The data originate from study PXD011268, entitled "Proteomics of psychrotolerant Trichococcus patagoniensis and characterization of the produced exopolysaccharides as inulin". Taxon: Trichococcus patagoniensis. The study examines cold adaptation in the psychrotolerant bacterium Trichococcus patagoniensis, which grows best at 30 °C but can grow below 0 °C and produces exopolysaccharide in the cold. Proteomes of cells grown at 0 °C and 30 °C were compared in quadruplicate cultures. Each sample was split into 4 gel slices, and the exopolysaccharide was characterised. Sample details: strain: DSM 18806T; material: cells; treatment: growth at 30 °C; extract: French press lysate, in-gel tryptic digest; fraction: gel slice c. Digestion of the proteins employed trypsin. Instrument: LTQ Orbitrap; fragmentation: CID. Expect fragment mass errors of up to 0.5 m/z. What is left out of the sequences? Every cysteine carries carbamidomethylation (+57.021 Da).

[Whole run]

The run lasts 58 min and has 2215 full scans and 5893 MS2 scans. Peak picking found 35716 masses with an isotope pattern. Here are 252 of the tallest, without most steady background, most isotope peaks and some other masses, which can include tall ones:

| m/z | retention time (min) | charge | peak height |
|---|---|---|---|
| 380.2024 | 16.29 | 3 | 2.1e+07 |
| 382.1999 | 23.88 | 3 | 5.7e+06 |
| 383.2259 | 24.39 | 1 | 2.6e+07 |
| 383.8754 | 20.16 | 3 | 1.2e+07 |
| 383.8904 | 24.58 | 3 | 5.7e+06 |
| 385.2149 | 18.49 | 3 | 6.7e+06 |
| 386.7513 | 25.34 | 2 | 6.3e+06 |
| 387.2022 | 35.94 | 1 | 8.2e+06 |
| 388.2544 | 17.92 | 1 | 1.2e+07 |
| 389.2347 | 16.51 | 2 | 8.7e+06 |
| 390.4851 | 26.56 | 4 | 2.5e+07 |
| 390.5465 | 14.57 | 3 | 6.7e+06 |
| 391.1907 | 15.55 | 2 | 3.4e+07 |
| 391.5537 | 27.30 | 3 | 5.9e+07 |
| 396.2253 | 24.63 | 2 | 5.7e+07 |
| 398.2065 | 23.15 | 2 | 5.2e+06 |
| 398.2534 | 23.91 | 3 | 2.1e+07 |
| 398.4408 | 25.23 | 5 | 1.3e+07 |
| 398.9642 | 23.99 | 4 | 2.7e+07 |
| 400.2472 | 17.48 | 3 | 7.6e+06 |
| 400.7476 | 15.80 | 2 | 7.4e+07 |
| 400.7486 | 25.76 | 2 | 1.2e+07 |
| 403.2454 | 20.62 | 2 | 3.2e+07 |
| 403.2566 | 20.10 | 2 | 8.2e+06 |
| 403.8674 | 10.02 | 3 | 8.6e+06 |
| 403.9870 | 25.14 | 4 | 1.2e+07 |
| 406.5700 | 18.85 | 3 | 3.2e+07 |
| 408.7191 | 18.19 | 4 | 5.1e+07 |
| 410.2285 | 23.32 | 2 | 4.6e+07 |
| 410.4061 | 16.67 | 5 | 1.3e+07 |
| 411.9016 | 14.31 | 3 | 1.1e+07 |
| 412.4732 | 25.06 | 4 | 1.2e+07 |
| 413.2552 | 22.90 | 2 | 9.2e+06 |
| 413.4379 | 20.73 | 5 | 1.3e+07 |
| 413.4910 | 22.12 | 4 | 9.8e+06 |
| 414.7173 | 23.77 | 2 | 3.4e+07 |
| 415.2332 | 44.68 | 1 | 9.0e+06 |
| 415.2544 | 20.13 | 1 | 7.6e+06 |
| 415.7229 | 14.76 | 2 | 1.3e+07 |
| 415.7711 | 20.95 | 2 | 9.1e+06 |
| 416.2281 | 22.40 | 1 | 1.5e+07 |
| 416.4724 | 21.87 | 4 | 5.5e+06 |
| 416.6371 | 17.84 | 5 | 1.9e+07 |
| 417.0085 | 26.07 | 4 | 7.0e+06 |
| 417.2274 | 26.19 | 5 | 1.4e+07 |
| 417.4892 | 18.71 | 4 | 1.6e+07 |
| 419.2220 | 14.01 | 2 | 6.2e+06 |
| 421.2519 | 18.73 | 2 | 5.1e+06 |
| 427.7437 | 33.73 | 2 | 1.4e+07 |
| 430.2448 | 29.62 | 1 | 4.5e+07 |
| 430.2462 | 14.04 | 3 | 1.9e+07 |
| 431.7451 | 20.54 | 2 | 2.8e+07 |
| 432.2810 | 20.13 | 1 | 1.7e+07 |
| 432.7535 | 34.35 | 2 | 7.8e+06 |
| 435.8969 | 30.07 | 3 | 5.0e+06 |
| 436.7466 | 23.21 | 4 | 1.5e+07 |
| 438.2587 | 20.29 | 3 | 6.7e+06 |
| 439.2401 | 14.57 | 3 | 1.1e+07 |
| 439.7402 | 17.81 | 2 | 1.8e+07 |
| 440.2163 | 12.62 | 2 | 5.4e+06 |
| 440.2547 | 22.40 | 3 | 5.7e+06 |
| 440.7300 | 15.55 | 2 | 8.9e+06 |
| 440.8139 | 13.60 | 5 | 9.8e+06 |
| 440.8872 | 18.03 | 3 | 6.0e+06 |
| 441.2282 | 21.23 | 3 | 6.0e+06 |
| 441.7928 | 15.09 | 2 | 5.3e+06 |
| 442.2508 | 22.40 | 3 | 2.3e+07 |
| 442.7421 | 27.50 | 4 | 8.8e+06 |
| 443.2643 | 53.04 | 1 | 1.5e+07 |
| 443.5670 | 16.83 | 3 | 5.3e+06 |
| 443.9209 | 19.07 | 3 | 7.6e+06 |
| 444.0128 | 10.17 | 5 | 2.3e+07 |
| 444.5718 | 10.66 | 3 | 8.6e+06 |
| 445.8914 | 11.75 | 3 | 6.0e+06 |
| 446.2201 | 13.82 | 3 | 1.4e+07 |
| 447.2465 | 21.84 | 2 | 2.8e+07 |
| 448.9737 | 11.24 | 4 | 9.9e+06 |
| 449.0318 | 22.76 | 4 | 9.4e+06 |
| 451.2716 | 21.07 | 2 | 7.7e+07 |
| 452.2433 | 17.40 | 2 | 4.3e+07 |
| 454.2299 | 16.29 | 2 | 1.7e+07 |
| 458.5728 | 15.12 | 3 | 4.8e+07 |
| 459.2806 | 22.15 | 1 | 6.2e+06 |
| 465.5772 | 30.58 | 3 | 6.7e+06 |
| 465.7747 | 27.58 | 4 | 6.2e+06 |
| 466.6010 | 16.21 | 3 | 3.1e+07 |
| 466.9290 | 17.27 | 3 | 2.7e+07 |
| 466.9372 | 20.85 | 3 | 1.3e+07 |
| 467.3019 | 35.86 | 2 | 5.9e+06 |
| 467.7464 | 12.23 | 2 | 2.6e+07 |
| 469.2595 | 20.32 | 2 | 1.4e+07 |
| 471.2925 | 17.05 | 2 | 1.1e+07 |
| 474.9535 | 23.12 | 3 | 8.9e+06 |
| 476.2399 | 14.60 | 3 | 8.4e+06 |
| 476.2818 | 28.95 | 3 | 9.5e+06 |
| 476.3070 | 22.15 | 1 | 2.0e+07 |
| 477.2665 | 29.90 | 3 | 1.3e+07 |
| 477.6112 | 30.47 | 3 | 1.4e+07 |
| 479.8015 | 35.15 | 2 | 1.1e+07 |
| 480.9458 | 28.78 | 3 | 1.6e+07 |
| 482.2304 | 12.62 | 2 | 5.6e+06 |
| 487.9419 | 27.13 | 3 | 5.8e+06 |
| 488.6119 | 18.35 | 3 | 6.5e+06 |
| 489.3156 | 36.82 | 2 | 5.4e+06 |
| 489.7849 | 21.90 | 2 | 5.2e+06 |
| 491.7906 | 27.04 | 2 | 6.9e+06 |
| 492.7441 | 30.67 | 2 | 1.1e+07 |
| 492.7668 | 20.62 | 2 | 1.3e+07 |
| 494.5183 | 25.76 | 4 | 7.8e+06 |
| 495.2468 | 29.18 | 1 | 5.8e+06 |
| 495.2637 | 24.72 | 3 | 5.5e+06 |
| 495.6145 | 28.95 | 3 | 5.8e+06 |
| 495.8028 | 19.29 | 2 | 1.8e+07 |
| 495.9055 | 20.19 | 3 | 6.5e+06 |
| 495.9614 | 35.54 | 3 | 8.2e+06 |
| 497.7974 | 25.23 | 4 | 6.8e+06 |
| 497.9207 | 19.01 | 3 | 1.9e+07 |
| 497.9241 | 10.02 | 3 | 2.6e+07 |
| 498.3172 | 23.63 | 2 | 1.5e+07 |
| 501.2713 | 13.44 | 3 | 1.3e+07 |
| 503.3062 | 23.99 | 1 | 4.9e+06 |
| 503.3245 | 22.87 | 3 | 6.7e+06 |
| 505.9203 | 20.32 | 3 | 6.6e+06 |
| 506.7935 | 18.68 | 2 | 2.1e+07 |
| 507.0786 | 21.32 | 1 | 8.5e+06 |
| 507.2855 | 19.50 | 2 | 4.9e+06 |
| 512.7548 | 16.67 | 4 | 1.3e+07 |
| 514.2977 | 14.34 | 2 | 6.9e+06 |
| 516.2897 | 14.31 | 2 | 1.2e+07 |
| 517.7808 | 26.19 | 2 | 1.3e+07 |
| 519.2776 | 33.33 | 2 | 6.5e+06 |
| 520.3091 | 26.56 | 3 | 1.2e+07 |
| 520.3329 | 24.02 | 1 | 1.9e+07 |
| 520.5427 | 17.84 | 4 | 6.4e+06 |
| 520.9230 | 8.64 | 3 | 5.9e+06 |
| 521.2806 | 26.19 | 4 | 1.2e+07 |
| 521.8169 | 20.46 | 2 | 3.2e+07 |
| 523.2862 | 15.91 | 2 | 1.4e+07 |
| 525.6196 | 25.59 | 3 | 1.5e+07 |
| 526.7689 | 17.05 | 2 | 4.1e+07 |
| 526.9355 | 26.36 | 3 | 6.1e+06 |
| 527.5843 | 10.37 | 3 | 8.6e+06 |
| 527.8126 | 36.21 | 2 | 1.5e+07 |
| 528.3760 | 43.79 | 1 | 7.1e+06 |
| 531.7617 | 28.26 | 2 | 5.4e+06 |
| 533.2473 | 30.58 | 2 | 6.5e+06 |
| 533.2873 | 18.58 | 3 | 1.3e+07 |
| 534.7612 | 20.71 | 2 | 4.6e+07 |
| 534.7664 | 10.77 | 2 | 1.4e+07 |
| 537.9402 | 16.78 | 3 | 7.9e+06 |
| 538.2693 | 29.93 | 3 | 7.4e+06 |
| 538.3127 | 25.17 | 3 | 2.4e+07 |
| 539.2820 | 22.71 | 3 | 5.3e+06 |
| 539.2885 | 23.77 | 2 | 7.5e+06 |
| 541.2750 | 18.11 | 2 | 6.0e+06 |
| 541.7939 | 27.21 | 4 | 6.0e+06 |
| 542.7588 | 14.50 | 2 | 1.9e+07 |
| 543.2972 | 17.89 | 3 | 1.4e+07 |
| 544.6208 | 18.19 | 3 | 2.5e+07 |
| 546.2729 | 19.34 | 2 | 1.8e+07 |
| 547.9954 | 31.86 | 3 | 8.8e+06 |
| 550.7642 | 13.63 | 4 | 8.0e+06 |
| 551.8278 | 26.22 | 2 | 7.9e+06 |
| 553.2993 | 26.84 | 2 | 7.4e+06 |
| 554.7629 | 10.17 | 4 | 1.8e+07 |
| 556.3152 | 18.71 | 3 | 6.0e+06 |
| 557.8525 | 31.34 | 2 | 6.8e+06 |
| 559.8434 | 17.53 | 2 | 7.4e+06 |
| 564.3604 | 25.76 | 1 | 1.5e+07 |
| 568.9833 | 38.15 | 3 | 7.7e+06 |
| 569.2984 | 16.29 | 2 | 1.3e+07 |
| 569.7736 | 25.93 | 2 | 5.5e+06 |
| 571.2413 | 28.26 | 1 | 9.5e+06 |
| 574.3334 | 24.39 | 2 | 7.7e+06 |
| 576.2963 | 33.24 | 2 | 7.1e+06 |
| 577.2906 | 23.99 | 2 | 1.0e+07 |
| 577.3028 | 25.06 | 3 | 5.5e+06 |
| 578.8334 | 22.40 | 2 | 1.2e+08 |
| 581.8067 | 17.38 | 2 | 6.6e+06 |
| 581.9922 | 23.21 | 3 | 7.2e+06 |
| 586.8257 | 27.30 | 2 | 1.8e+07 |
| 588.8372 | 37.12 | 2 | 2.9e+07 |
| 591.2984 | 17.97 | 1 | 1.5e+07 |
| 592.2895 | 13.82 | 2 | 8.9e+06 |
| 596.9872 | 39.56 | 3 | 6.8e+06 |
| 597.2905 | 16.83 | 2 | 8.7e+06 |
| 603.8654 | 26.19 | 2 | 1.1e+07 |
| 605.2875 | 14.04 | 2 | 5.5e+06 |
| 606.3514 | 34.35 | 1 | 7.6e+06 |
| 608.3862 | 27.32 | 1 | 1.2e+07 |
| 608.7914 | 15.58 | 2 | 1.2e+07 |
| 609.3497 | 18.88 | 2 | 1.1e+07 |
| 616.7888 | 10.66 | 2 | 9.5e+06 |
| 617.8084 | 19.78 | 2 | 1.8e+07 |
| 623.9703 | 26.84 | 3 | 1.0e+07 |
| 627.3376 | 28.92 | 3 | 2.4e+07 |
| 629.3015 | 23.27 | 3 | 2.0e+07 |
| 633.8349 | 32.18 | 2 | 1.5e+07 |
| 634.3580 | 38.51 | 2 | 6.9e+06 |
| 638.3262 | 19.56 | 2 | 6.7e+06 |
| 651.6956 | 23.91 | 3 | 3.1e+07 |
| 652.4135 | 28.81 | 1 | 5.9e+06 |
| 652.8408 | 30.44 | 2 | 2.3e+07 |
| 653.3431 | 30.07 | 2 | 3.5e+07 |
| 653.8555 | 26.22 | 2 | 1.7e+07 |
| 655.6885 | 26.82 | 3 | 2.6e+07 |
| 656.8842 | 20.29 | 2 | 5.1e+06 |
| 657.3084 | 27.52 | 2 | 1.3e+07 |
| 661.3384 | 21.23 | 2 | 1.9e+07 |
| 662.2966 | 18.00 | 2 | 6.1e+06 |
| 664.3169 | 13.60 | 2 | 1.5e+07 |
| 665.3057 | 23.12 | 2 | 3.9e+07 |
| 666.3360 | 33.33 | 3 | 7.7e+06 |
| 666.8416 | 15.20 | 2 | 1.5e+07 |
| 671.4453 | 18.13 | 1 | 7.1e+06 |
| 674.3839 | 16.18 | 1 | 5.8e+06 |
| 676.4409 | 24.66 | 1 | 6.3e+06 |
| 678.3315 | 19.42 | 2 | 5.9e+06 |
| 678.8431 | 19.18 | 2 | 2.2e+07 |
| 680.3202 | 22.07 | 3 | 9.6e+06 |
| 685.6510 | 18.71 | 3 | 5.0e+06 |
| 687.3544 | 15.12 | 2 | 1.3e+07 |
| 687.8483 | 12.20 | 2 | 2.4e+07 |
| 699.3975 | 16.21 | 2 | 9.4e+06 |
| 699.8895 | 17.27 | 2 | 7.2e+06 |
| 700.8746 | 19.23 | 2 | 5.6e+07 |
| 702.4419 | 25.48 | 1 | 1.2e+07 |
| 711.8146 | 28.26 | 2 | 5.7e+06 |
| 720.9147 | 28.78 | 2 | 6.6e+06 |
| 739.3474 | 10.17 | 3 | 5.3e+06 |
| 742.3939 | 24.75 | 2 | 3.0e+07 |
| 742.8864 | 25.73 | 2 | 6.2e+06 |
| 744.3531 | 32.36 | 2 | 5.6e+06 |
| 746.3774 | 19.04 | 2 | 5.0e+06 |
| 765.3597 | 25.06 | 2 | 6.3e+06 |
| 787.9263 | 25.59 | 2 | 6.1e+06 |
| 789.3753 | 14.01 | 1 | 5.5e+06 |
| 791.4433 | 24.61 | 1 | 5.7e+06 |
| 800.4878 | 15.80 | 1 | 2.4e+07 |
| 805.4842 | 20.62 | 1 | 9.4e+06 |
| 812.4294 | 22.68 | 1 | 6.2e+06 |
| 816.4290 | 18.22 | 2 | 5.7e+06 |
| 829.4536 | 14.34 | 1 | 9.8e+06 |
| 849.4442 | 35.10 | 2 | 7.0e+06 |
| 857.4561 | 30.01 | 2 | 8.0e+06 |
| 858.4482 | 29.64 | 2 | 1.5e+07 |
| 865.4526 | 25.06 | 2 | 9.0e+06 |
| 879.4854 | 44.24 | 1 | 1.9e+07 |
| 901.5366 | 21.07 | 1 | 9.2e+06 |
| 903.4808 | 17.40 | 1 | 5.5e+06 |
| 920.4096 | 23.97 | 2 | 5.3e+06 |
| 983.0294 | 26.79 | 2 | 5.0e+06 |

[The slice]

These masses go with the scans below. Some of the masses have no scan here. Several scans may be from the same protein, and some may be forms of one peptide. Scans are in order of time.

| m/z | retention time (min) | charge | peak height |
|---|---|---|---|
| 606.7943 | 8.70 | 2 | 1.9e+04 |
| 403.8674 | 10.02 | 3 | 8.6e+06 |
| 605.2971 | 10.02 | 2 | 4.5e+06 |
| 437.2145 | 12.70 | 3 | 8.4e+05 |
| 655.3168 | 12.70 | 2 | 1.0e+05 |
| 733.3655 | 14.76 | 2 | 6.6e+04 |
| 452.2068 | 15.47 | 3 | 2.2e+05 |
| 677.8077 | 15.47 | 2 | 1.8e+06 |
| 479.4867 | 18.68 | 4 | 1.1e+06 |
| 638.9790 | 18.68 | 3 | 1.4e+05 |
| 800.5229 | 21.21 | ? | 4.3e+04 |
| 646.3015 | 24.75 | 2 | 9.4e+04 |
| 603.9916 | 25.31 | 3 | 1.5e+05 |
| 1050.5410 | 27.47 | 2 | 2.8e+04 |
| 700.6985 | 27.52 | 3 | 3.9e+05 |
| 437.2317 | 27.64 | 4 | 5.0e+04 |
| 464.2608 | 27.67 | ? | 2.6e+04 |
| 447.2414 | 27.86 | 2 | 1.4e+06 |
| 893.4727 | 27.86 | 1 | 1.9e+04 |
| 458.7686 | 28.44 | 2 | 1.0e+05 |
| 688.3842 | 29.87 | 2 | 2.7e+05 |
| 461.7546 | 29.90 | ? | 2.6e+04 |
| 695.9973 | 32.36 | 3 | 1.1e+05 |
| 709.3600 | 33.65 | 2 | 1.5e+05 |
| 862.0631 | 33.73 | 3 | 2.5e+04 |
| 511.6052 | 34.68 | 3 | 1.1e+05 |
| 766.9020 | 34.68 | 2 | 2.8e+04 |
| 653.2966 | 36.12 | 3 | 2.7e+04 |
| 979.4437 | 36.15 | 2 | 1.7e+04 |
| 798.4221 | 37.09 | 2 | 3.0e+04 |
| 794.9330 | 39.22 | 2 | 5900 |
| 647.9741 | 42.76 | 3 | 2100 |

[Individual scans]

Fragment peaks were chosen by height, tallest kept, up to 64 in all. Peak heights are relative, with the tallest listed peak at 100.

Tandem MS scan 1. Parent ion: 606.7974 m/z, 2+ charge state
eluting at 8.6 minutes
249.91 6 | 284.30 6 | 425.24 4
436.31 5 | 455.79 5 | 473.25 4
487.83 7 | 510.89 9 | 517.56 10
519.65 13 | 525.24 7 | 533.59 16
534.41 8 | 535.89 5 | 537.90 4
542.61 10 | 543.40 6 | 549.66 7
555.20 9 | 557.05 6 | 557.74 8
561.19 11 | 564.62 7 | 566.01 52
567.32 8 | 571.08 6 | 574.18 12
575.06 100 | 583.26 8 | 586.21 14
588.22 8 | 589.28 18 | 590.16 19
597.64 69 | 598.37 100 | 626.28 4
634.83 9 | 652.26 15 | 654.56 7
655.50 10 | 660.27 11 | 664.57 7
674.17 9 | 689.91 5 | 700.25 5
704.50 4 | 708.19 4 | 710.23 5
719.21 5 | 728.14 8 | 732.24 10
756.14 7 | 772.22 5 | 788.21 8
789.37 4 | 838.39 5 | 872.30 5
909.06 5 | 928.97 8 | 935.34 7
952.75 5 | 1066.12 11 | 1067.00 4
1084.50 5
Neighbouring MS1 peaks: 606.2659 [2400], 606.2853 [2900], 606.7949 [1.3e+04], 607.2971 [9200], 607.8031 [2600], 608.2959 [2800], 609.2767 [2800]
Best hit: NYM[+15.9949]KVNYHK
Probability: 0.99
Annotation:
mz,ion
597.64,prec-H2O++
652.26,b5
660.27,y5
561.19,y4
788.21,y6
935.34,y7
549.66,y8++
249.91,a2
284.30,y2
425.24,b3
789.37,y6 iso1

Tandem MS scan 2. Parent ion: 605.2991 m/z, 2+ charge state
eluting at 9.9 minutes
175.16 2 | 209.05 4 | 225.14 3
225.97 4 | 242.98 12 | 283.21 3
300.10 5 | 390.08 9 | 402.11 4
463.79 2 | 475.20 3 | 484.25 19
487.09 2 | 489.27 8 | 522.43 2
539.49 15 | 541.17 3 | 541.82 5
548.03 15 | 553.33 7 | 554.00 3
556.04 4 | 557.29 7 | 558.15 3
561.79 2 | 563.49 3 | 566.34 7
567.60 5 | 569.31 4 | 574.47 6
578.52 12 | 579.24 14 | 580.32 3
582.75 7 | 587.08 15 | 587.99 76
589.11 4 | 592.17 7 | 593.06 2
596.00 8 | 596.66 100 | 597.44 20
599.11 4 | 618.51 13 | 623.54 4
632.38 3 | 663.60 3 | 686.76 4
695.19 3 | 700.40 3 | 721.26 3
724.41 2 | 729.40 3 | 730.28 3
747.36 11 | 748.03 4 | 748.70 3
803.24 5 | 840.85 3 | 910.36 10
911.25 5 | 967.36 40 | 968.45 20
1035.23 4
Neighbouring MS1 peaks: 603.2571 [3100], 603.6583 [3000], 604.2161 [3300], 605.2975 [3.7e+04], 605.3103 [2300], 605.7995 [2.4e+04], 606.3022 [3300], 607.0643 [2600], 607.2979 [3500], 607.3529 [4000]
Best hit: NQGYEEVSKR
Probability: 0.99
Annotation:
mz,ion
596.66,prec-H2O++
967.36,y8
968.45,y8 iso1
484.25,y8++
539.49,y9-H2O++
548.03,y9++
242.98,b2
747.36,y6
910.36,y7
390.08,y3
489.27,y4
592.17,b5
300.10,b3
911.25,y7 iso1
803.24,b7-NH3
225.97,b2-NH3
729.40,y6-H2O
225.14,b2-H2O
721.26,b6
593.06,b5 iso1
175.16,y1

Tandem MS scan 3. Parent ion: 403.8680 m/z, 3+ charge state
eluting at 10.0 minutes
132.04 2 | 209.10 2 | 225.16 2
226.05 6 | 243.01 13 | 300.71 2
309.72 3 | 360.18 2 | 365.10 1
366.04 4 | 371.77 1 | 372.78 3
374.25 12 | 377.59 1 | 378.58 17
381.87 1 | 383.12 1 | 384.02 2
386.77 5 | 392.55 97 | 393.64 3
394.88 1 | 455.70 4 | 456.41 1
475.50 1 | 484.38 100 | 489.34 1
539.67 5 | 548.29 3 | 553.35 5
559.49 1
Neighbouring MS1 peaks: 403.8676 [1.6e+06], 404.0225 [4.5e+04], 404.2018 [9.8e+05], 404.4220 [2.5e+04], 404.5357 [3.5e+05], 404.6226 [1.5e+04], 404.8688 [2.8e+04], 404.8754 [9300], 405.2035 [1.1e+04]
The same neutral mass as scan 2, in a different charge state and at about the same time. Recurring here: scan 2's b2, y8++ and y9++.
Best hit: NQGYEEVSKR
Probability: 0.99
Annotation:
mz,ion
484.38,y8++
243.01,b2
374.25,y6++
226.05,b2-NH3
455.70,y7++
309.72,y5++
548.29,y9++

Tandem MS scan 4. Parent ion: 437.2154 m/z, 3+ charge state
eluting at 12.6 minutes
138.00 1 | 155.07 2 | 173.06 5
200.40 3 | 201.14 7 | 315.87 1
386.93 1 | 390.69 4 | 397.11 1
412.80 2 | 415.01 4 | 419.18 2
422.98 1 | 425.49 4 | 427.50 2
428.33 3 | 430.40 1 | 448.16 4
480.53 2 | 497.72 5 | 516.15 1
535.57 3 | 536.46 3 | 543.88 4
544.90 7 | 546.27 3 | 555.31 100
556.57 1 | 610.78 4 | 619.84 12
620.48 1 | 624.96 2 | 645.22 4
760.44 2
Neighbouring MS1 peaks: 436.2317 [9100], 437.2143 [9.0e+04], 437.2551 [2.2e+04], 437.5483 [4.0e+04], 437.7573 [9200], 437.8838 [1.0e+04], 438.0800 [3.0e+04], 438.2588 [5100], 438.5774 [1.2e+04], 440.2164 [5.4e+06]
Best hit: AEDVDNEVYKK
Probability: 0.99
Annotation:
mz,ion
555.31,y9++
619.84,y10++
201.14,b2
497.72,y8++
173.06,a2
448.16,y7++
390.69,y6++
415.01,b4
546.27,y9-H2O++

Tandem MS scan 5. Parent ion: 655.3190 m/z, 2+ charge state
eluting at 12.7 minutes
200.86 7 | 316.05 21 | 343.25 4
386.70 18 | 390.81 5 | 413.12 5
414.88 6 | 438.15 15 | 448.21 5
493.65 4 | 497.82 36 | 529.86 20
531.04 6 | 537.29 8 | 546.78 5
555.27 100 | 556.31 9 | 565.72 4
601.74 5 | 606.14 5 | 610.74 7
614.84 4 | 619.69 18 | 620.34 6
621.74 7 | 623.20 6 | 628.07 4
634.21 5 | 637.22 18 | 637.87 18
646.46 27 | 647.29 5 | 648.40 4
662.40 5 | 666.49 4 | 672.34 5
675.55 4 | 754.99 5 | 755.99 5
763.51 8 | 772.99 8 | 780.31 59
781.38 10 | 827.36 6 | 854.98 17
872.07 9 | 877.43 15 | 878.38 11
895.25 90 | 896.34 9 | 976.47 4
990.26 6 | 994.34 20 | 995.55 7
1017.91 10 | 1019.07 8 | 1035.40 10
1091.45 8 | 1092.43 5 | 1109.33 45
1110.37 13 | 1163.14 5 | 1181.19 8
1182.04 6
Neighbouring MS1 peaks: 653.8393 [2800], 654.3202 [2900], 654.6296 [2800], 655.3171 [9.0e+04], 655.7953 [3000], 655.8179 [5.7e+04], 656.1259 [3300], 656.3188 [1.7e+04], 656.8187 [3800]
The same neutral mass as scan 4, in a different charge state and at about the same time. The peaks in common include scan 4's b2, b4, y7++, y8++, y9++ and y10++.
Best hit: AEDVDNEVYKK
Probability: 0.99
Annotation:
mz,ion
555.27,y9++
895.25,y7
780.31,y6
1109.33,y9
497.82,y8++
646.46,prec-H2O++
316.05,b3
994.34,y8
529.86,b5
619.69,y10++
438.15,y3
1110.37,y9 iso1
781.38,y6 iso1
1035.40,b9
872.07,b8
896.34,y7 iso1
537.29,y4
1091.45,y9-H2O
772.99,b7
200.86,b2
414.88,b4
531.04,b5 iso1
754.99,b7-H2O
448.21,y7++
976.47,y8-H2O

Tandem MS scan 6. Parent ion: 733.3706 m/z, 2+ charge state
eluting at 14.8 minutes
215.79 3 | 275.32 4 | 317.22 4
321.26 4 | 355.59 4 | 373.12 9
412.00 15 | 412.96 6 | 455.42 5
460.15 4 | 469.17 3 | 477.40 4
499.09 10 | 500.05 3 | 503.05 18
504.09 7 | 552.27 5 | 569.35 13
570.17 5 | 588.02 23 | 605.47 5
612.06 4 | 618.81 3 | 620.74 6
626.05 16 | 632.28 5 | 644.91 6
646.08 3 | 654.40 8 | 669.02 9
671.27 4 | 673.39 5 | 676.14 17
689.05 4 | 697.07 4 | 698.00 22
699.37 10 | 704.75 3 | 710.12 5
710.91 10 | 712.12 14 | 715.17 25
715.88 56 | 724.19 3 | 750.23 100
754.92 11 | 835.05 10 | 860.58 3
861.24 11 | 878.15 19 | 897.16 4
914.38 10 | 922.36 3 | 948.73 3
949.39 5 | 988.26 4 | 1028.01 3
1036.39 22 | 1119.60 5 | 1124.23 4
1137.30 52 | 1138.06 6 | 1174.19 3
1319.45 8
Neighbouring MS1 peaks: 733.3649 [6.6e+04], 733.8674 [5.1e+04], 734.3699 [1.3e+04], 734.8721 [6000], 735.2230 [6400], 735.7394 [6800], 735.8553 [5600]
Best hit: NTITSAQPTNYQK
Probability: 0.99
Annotation:
mz,ion
750.23,y6
715.88,b7
1137.30,y10
588.02,b6
1036.39,y9
698.00,b7-H2O
878.15,y7
676.14,y12++
626.05,y11++
412.00,b4-H2O
569.35,y10++
861.24,y7-NH3
914.38,b9
499.09,b5-H2O
1319.45,b12
949.39,y8
552.27,y4
897.16,b9-NH3
724.19,prec-H2O++
215.79,b2

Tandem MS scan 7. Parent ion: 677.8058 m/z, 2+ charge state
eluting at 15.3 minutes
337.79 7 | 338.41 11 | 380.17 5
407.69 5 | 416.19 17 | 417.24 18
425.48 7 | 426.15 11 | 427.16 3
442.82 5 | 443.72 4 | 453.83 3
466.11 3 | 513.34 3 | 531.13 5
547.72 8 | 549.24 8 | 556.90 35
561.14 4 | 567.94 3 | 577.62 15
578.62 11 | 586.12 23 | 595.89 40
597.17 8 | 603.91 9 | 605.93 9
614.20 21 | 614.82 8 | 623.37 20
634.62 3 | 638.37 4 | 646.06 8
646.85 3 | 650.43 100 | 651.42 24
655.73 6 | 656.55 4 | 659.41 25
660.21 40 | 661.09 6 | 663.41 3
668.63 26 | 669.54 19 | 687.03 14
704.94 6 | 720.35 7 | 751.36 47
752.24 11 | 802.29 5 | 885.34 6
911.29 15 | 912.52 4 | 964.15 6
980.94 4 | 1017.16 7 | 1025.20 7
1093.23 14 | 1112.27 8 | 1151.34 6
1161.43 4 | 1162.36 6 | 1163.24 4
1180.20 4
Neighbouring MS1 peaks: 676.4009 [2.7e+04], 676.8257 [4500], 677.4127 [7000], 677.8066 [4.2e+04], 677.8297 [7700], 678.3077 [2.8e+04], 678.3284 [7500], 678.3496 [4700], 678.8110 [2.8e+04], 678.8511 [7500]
Best hit: ELSNCTPSQYR
Probability: 0.99
Annotation:
mz,ion
650.43,y5
751.36,y6
556.90,y9++
668.63,prec-H2O++
651.42,y5 iso1
586.12,b5-H2O
416.19,a4
911.29,y7
426.15,b4-H2O
338.41,y2
752.24,y6 iso1
1162.36,b10-H2O
802.29,b7
1163.24,b10-H2O iso1
513.34,y8++
466.11,y3

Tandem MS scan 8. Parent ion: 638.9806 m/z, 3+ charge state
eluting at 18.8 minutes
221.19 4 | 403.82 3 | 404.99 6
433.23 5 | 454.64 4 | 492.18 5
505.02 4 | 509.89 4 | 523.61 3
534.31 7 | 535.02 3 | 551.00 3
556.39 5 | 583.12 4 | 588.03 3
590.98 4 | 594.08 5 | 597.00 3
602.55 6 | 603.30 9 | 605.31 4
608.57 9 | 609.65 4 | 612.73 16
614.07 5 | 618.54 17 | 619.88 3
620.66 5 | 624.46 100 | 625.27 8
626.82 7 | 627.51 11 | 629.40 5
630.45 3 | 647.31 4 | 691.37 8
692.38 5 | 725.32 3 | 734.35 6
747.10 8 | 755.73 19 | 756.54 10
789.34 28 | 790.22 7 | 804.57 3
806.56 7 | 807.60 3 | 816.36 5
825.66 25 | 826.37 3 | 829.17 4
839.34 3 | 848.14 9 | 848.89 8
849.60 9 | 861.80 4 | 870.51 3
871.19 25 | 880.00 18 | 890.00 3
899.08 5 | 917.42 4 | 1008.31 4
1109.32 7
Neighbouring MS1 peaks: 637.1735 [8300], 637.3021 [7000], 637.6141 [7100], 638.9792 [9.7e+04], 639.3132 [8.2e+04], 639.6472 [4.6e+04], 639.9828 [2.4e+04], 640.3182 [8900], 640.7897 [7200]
Best hit: TFRELSNCTPSQYRR
Probability: 0.99
Annotation:
mz,ion
789.34,y6-NH3
871.19,b14++
755.73,y12++
691.37,y11++ or y5-H2O
806.56,y6
790.22,y6-NH3 iso1
734.35,b6
629.40,b5-H2O
1008.31,b8
221.19,a2
807.60,y6 iso1

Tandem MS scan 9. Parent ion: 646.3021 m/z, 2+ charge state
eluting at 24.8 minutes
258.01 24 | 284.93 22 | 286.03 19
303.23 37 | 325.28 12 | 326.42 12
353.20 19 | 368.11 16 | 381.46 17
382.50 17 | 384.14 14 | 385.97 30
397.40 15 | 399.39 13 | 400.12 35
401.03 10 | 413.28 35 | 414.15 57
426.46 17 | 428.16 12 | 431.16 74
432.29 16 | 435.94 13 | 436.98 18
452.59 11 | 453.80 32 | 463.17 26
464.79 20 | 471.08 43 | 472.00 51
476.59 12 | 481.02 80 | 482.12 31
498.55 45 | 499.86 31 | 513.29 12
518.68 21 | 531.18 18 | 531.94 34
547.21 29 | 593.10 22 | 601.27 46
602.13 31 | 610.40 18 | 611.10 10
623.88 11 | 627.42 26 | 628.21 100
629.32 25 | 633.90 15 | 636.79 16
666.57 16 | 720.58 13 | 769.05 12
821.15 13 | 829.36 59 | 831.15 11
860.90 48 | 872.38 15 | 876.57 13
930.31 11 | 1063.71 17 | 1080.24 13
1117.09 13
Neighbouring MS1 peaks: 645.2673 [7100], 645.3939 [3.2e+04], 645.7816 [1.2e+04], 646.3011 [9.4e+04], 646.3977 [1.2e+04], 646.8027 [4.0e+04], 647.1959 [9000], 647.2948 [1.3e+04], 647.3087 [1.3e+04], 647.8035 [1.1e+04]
Best hit: not identified

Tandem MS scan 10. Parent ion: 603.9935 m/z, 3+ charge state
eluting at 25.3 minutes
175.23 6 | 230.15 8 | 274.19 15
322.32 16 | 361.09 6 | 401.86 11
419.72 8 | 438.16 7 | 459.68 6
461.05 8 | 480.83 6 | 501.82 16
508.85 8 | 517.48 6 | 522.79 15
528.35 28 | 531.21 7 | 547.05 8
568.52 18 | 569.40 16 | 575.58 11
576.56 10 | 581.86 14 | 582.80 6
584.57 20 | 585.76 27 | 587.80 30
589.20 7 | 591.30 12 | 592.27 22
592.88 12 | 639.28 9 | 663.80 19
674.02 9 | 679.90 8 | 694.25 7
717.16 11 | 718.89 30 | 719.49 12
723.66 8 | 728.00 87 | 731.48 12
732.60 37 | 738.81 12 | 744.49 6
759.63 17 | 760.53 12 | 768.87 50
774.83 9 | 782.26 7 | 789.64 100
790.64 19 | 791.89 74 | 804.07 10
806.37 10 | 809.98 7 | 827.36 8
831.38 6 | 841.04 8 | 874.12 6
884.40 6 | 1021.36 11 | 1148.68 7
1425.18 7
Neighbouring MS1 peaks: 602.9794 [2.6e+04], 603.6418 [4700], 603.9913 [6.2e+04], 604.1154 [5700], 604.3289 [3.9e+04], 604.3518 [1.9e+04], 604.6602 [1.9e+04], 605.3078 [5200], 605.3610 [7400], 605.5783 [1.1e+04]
Best hit: NLKQYFNVGTKNEVR
Probability: 0.99
Annotation:
mz,ion
728.00,y12++
791.89,y13++
768.87,b13++
718.89,y12-H2O++
528.35,y13+++
663.80,y11++
274.19,y2
508.85,y9++
1148.68,b10-NH3
884.40,y8-H2O
517.48,y4
175.23,y1

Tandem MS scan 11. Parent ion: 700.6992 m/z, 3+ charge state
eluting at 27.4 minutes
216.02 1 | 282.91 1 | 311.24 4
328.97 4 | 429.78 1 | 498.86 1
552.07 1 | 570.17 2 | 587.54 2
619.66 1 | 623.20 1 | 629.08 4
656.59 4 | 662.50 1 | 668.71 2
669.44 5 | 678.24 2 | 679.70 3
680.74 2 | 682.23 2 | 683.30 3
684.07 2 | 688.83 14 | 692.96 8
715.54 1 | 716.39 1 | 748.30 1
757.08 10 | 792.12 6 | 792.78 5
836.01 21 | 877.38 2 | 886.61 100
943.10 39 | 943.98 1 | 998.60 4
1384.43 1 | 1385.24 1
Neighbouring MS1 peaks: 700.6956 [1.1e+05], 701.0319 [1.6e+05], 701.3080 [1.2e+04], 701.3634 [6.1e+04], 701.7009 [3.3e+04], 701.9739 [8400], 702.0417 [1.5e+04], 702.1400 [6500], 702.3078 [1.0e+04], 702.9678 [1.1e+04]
Best hit: NTITSAQPTNYQKFPYVK
Probability: 0.90
Annotation:
mz,ion
886.61,y15++
943.10,y16++
836.01,y14++
757.08,y12++
692.96,y11++
792.78,y13++
328.97,b3
629.08,y16+++
311.24,b3-H2O

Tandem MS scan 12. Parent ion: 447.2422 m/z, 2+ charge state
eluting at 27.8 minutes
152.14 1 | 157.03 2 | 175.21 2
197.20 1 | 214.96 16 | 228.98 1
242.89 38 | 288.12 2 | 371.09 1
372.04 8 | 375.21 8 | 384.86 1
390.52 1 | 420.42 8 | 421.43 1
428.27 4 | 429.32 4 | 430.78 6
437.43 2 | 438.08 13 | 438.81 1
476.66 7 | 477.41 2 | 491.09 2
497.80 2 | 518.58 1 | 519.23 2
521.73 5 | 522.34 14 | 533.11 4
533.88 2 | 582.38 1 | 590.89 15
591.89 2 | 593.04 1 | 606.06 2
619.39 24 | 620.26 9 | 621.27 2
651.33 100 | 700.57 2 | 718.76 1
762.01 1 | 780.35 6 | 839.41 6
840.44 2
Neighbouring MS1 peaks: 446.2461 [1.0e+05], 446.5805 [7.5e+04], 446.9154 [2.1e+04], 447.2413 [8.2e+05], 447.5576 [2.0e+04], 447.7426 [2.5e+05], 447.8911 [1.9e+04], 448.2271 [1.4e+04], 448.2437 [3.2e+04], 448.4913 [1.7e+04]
Best hit: LEEFSIR
Probability: 0.99
Annotation:
mz,ion
651.33,y5
242.89,b2
214.96,a2
522.34,y4
438.08,prec-H2O++
375.21,y3
372.04,b3
780.35,y6
175.21,y1
606.06,b5
519.23,b4
288.12,y2

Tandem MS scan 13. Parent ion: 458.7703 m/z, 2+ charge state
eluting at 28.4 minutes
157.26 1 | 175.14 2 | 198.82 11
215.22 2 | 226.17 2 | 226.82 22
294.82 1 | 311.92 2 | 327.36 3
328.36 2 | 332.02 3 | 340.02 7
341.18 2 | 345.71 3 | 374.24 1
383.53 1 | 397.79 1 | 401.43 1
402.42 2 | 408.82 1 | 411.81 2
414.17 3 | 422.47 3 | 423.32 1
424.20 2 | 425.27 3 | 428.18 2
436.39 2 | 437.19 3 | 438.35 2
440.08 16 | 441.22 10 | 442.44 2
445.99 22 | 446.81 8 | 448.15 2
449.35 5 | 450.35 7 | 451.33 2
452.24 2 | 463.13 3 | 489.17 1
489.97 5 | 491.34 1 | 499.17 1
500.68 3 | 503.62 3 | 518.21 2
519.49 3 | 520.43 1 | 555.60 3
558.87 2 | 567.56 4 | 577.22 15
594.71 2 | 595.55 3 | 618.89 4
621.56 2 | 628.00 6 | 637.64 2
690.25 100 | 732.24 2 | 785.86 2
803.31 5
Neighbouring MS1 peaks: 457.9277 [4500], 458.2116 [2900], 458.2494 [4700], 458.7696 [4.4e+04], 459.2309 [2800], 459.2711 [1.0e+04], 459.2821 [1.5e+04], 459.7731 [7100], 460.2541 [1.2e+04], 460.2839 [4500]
Best hit: LLLNMNAK
Probability: 0.95
Annotation:
mz,ion
690.25,y6
226.82,b2
445.99,y4-NH3
577.22,y5
198.82,a2
446.81,y4-NH3 iso1
340.02,b3
803.31,y7
332.02,y3
437.19,b4-NH3
345.71,y6++
463.13,y4

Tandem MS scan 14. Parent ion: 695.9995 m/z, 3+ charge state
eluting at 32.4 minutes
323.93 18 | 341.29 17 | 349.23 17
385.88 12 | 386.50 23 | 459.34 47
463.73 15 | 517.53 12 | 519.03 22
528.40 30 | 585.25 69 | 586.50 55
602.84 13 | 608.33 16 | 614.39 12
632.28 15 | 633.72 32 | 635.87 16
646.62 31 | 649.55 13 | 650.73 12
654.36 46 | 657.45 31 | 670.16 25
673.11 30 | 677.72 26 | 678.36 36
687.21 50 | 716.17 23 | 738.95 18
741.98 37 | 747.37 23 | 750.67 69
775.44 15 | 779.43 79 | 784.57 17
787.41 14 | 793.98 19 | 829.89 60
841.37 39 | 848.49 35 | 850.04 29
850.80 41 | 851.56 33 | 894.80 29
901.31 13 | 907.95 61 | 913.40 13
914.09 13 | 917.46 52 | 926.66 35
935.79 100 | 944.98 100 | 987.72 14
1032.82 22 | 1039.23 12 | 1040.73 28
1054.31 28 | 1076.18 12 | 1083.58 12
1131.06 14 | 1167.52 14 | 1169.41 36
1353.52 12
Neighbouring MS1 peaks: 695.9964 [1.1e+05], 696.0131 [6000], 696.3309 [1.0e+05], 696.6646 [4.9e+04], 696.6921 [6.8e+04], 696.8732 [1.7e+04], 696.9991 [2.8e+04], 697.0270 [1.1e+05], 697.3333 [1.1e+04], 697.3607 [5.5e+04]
Best hit: KDM[+15.9949]QM[+15.9949]IFQDPYASLNPR
Probability: 0.99
Annotation:
mz,ion
779.43,b6
750.67,b12++
585.25,b9++
907.95,b15++
586.50,y5
917.46,y8
459.34,y8++
654.36,y11++
850.80,b14++
1169.41,b9
926.66,b7
848.49,y14++
633.72,b10++
657.45,y6
386.50,y3
784.57,y13++
463.73,b7++

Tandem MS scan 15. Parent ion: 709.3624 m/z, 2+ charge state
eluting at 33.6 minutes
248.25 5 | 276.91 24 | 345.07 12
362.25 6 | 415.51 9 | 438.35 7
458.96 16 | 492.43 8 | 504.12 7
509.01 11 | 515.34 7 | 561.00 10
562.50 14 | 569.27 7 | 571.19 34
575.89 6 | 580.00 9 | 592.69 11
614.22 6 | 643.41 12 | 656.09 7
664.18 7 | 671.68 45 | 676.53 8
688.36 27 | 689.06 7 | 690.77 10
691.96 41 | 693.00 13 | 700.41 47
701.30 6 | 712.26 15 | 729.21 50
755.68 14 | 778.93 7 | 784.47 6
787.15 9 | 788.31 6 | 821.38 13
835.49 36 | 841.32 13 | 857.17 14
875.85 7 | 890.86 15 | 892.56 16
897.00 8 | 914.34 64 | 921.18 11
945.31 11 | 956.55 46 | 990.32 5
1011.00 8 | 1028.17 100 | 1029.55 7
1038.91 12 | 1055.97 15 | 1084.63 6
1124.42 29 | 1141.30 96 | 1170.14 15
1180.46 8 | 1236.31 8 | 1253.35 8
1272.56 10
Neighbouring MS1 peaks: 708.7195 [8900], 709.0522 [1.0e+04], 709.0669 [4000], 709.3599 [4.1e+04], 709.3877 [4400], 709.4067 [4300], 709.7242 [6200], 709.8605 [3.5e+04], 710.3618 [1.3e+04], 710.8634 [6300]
Best hit: YLLNGQGYFNTK
Probability: 0.99
Annotation:
mz,ion
1028.17,y9
1141.30,y10
914.34,y8
729.21,y6
700.41,prec-H2O++
571.19,y10++
1124.42,y10-NH3
276.91,b2
1170.14,b10
857.17,y7
509.01,y4
561.00,b5
1253.35,b11-H2O
689.06,b6
504.12,b4

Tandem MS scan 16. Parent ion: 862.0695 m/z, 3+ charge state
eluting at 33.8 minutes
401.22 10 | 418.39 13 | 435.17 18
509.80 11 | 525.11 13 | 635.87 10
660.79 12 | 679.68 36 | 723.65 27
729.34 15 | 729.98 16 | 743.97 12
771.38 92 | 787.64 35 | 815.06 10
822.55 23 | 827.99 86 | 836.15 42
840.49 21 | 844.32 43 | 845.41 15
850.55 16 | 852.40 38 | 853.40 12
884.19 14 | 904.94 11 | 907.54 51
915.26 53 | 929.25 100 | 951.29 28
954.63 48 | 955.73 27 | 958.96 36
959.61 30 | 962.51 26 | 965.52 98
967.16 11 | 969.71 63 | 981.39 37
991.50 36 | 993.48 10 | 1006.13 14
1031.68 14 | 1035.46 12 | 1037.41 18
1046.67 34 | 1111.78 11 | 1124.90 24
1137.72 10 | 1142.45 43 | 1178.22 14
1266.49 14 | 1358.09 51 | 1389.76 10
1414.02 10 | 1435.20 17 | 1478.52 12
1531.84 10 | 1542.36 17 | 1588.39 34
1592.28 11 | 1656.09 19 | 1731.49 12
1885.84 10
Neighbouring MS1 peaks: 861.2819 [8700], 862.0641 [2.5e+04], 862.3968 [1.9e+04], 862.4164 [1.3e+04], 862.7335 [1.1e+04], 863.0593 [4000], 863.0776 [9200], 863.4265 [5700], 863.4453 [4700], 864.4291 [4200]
Best hit: YADYSEIQDGDTIAIPNDVTNGGR
Probability: 0.90
Annotation:
mz,ion
929.25,y9
827.99,b15++
1142.45,b10
679.68,b12++
991.50,b18++
1542.36,b14
729.34,b6
993.48,y19++

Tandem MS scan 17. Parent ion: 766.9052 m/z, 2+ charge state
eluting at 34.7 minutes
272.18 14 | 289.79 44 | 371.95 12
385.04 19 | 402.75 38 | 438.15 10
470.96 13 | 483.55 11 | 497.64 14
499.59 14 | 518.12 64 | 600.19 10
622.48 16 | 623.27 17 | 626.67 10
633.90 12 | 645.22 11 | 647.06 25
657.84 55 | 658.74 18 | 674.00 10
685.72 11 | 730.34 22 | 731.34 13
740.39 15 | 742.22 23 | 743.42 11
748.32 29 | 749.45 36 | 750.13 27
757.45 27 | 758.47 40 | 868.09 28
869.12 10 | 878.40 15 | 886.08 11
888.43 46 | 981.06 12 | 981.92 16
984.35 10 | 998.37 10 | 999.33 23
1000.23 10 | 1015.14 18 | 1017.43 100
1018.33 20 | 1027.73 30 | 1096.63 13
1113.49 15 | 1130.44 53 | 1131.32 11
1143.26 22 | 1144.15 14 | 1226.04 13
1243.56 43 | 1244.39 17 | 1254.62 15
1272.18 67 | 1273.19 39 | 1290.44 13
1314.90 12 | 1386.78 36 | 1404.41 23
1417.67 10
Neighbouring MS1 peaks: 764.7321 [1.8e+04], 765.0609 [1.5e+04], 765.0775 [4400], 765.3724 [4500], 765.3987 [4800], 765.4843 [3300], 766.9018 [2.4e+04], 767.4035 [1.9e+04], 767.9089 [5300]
Best hit: SMALIEQLEKENK
Probability: 0.99
Annotation:
mz,ion
1017.43,y8
518.12,y4
657.84,y11++
1130.44,y9
888.43,y7
289.79,b3
1243.56,y10
402.75,b4
1386.78,b12
647.06,y5
999.33,y8-H2O
742.22,y6-H2O
1143.26,b10
1018.33,y8 iso1
385.04,b4-H2O
1244.39,y10 iso1
622.48,y10++
1113.49,y9-NH3
1254.62,b11-H2O
1144.15,b10 iso1
645.22,b6
1131.32,y9 iso1
998.37,b9-NH3
1000.23,y8-H2O iso1

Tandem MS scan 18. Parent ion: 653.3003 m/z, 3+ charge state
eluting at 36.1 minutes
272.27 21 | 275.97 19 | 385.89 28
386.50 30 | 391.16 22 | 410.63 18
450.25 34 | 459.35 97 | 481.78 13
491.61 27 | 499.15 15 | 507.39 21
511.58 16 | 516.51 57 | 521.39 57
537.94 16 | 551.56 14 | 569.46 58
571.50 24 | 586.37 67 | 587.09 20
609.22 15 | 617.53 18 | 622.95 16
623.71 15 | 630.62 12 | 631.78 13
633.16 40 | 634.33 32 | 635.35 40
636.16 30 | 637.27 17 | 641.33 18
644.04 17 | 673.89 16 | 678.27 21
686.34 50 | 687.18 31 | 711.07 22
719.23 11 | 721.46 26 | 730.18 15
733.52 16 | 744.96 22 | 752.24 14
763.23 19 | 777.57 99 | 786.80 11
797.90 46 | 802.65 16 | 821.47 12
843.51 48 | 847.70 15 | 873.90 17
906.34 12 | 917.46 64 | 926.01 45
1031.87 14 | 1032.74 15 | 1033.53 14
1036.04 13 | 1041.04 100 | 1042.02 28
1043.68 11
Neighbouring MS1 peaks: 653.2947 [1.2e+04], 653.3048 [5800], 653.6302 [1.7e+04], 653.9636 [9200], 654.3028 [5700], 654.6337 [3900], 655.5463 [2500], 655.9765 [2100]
Compared with scan 14, this peptide measures about 128.10 Da lighter. Recurring here: that scan's y5, y8 and y8++. Shifted by that mass, divided by the ion's charge: scan 14's b9++ to 521.39 (b8++ here), b10++ to 569.46 (b9++ here), b14++ to 786.80 (b13++ here), b15++ to 843.51 (b14++ here).
Best hit: DM[+15.9949]QM[+15.9949]IFQDPYASLNPR
Probability: 0.99
Annotation:
mz,ion
459.35,y8++
586.37,y5
917.46,y8
569.46,b9++
516.51,y9++
521.39,b8++
843.51,b14++
633.16,b5-H2O
385.89,y3
391.16,b3
711.07,y12++
410.63,y7++
537.94,b4
730.18,b12++
499.15,y4
786.80,b13++

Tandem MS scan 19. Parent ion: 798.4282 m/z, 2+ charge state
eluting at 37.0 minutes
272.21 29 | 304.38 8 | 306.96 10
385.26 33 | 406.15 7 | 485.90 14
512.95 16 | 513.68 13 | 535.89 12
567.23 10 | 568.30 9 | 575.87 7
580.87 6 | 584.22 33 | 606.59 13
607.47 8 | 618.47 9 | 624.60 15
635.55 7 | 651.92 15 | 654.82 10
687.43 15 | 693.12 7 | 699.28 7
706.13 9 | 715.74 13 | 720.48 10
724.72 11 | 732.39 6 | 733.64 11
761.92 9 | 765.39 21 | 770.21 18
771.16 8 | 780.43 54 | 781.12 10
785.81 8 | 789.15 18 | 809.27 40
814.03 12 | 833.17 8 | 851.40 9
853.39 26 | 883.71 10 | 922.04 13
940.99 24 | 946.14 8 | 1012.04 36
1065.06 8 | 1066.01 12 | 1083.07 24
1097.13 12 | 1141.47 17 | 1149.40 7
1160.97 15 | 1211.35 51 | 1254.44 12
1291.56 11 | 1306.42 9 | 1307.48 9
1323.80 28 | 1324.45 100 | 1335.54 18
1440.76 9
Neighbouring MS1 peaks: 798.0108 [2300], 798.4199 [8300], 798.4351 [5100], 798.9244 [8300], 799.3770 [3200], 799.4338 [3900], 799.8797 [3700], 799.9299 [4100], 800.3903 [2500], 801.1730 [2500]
Best hit: NLNIEELDAAQLPR
Probability: 0.99
Annotation:
mz,ion
1324.45,b12
1211.35,b11
809.27,b7-NH3
385.26,y3
584.22,y5 or b5
272.21,y2
789.15,prec-H2O++
770.21,y7
1141.47,y10
512.95,y4
1254.44,y11
567.23,b5-NH3 or y5-NH3
1306.42,b12-H2O
771.16,y7 iso1
732.39,y13-H2O++

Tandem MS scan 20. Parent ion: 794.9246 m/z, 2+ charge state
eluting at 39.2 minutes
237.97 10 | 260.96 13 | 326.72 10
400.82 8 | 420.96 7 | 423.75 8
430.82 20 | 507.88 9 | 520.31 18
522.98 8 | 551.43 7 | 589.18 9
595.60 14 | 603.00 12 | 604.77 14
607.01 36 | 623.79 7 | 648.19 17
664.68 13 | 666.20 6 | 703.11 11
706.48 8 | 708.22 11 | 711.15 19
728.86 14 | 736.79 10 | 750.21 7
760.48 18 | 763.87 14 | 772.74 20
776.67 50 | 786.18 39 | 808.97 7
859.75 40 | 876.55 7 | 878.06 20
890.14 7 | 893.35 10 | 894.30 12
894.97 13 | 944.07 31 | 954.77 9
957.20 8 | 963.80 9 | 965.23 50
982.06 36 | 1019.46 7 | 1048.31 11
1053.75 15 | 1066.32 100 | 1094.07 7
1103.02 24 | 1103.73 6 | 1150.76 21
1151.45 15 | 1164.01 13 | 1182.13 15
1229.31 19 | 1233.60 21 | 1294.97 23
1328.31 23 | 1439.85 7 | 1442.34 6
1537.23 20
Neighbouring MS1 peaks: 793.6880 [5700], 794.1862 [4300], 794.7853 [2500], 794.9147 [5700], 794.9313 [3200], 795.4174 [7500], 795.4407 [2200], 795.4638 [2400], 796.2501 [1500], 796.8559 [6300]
Best hit: LFYVTSGDVSLIM[+15.9949]K
Probability: 0.99
Annotation:
mz,ion
1066.32,y10
965.23,y9
607.01,y5
982.06,b9
1328.31,y12
878.06,y8
711.15,b6
1182.13,b11
260.96,b2
664.68,y12++
1048.31,y10-H2O
423.75,b3
522.98,b4
750.21,b7-H2O
1442.34,b13

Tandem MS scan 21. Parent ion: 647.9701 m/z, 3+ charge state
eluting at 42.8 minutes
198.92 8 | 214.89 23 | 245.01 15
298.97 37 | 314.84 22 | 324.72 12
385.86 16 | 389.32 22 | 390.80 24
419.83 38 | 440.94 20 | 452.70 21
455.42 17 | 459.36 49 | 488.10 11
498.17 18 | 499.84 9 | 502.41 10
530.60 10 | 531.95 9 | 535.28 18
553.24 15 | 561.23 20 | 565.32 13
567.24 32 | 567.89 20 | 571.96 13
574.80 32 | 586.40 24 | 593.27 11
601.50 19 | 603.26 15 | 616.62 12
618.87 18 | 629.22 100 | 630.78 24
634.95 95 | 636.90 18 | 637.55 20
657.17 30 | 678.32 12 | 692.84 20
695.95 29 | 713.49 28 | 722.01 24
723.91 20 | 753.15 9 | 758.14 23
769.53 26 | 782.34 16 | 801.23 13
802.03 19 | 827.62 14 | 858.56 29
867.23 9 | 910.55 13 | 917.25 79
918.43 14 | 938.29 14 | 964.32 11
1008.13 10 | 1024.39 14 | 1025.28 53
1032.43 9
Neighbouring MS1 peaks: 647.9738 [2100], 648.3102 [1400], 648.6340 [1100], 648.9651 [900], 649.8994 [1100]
Against scan 18, this peptide measures about 15.99 Da lighter. The peaks in common include scan 18's b3, y3, y8 and y8++.
Best hit: DM[+15.9949]QMIFQDPYASLNPR
Probability: 0.55
Close rivals: DMQM[+15.9949]IFQDPYASLNPR (confidence 0.40)
Annotation, assuming the first:
mz,ion
634.95,b5
917.25,y8
1025.28,b8
459.36,y8++
657.17,y6
390.80,b3
385.86,y3
918.43,y8 iso1
1032.43,y9

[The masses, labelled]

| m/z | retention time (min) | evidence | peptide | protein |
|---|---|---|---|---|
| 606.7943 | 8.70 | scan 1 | NYM[+15.9949]KVNYHK | Helix-turn-helix protein (A0A2T5INV2) |
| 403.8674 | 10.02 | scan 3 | NQGYEEVSKR | Helix-turn-helix protein (A0A2T5INV2) |
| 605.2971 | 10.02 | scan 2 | NQGYEEVSKR | Helix-turn-helix protein (A0A2T5INV2) |
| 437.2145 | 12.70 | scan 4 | AEDVDNEVYKK | Lipoprotein (A0A2T5IF33) |
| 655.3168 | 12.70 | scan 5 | AEDVDNEVYKK | Lipoprotein (A0A2T5IF33) |
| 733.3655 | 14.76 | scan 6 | NTITSAQPTNYQK | Helix-turn-helix protein (A0A2T5INV2) |
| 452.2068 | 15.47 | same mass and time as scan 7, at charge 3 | ELSNCTPSQYR | Helix-turn-helix protein (A0A2T5INV2) |
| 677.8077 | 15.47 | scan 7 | ELSNCTPSQYR | Helix-turn-helix protein (A0A2T5INV2) |
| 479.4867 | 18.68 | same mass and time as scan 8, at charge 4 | TFRELSNCTPSQYRR | Helix-turn-helix protein (A0A2T5INV2) |
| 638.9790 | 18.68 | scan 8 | TFRELSNCTPSQYRR | Helix-turn-helix protein (A0A2T5INV2) |
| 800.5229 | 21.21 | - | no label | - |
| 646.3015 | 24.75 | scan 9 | no label | - |
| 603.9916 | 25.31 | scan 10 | NLKQYFNVGTKNEVR | Oligopeptide transport system ATP-binding protein (A0A2T5IKX5) |
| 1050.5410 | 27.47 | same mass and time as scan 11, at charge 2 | NTITSAQPTNYQKFPYVK | Helix-turn-helix protein (A0A2T5INV2) |
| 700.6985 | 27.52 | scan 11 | NTITSAQPTNYQKFPYVK | Helix-turn-helix protein (A0A2T5INV2) |
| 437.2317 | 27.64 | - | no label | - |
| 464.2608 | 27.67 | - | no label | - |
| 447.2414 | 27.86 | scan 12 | LEEFSIR | Helix-turn-helix protein (A0A2T5INV2) |
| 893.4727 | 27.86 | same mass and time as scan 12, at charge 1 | LEEFSIR | Helix-turn-helix protein (A0A2T5INV2) |
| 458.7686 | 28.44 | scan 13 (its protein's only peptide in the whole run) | LLLNMNAK | Central glycolytic genes regulator (A0A2T5IN62) (rests on one peptide) |
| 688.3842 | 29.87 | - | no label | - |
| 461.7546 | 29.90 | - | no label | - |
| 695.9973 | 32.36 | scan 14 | KDM[+15.9949]QM[+15.9949]IFQDPYASLNPR | Oligopeptide transport system ATP-binding protein (A0A2T5IKX5) |
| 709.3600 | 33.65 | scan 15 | YLLNGQGYFNTK | Putative patatin/cPLA2 family phospholipase (A0A2T5IKX4) |
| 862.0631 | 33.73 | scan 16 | YADYSEIQDGDTIAIPNDVTNGGR | Lipoprotein (A0A2T5IF33) |
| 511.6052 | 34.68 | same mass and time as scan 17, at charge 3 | SMALIEQLEKENK | Putative patatin/cPLA2 family phospholipase (A0A2T5IKX4) |
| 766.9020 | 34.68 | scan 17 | SMALIEQLEKENK | Putative patatin/cPLA2 family phospholipase (A0A2T5IKX4) |
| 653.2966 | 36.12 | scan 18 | DM[+15.9949]QM[+15.9949]IFQDPYASLNPR | Oligopeptide transport system ATP-binding protein (A0A2T5IKX5) |
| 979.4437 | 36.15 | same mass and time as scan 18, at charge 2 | DM[+15.9949]QM[+15.9949]IFQDPYASLNPR | Oligopeptide transport system ATP-binding protein (A0A2T5IKX5) |
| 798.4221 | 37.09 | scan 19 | NLNIEELDAAQLPR | Lipoprotein (A0A2T5IF33) |
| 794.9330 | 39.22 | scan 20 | LFYVTSGDVSLIM[+15.9949]K | Helix-turn-helix protein (A0A2T5INV2) |
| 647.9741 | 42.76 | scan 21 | DM[+15.9949]QMIFQDPYASLNPR (site uncertain) | Oligopeptide transport system ATP-binding protein (A0A2T5IKX5) |

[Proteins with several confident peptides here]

- Scans 1, 2, 3, 6, 7, 8, 11, 12 and 20: 8 peptides of Helix-turn-helix protein (C8U37_104135, A0A2T5INV2). These scans cover residues 20-51, 130-139, 151-157, 173-181 and 252-266 of its 270 residues.
- Scans 4, 5, 16 and 19: 3 peptides of Lipoprotein (C8U37_11718, A0A2T5IF33). These scans cover residues 133-156, 188-201 and 250-260 of its 287 residues.
- Scans 10, 14, 18 and 21: 3 peptides of Oligopeptide transport system ATP-binding protein (C8U37_10838, A0A2T5IKX5). These scans cover residues 15-29 and 93-109 of its 314 residues.
- Scans 15 and 17: 2 peptides of Putative patatin/cPLA2 family phospholipase (C8U37_10845, A0A2T5IKX4). These scans cover residues 78-89 and 231-243 of its 289 residues.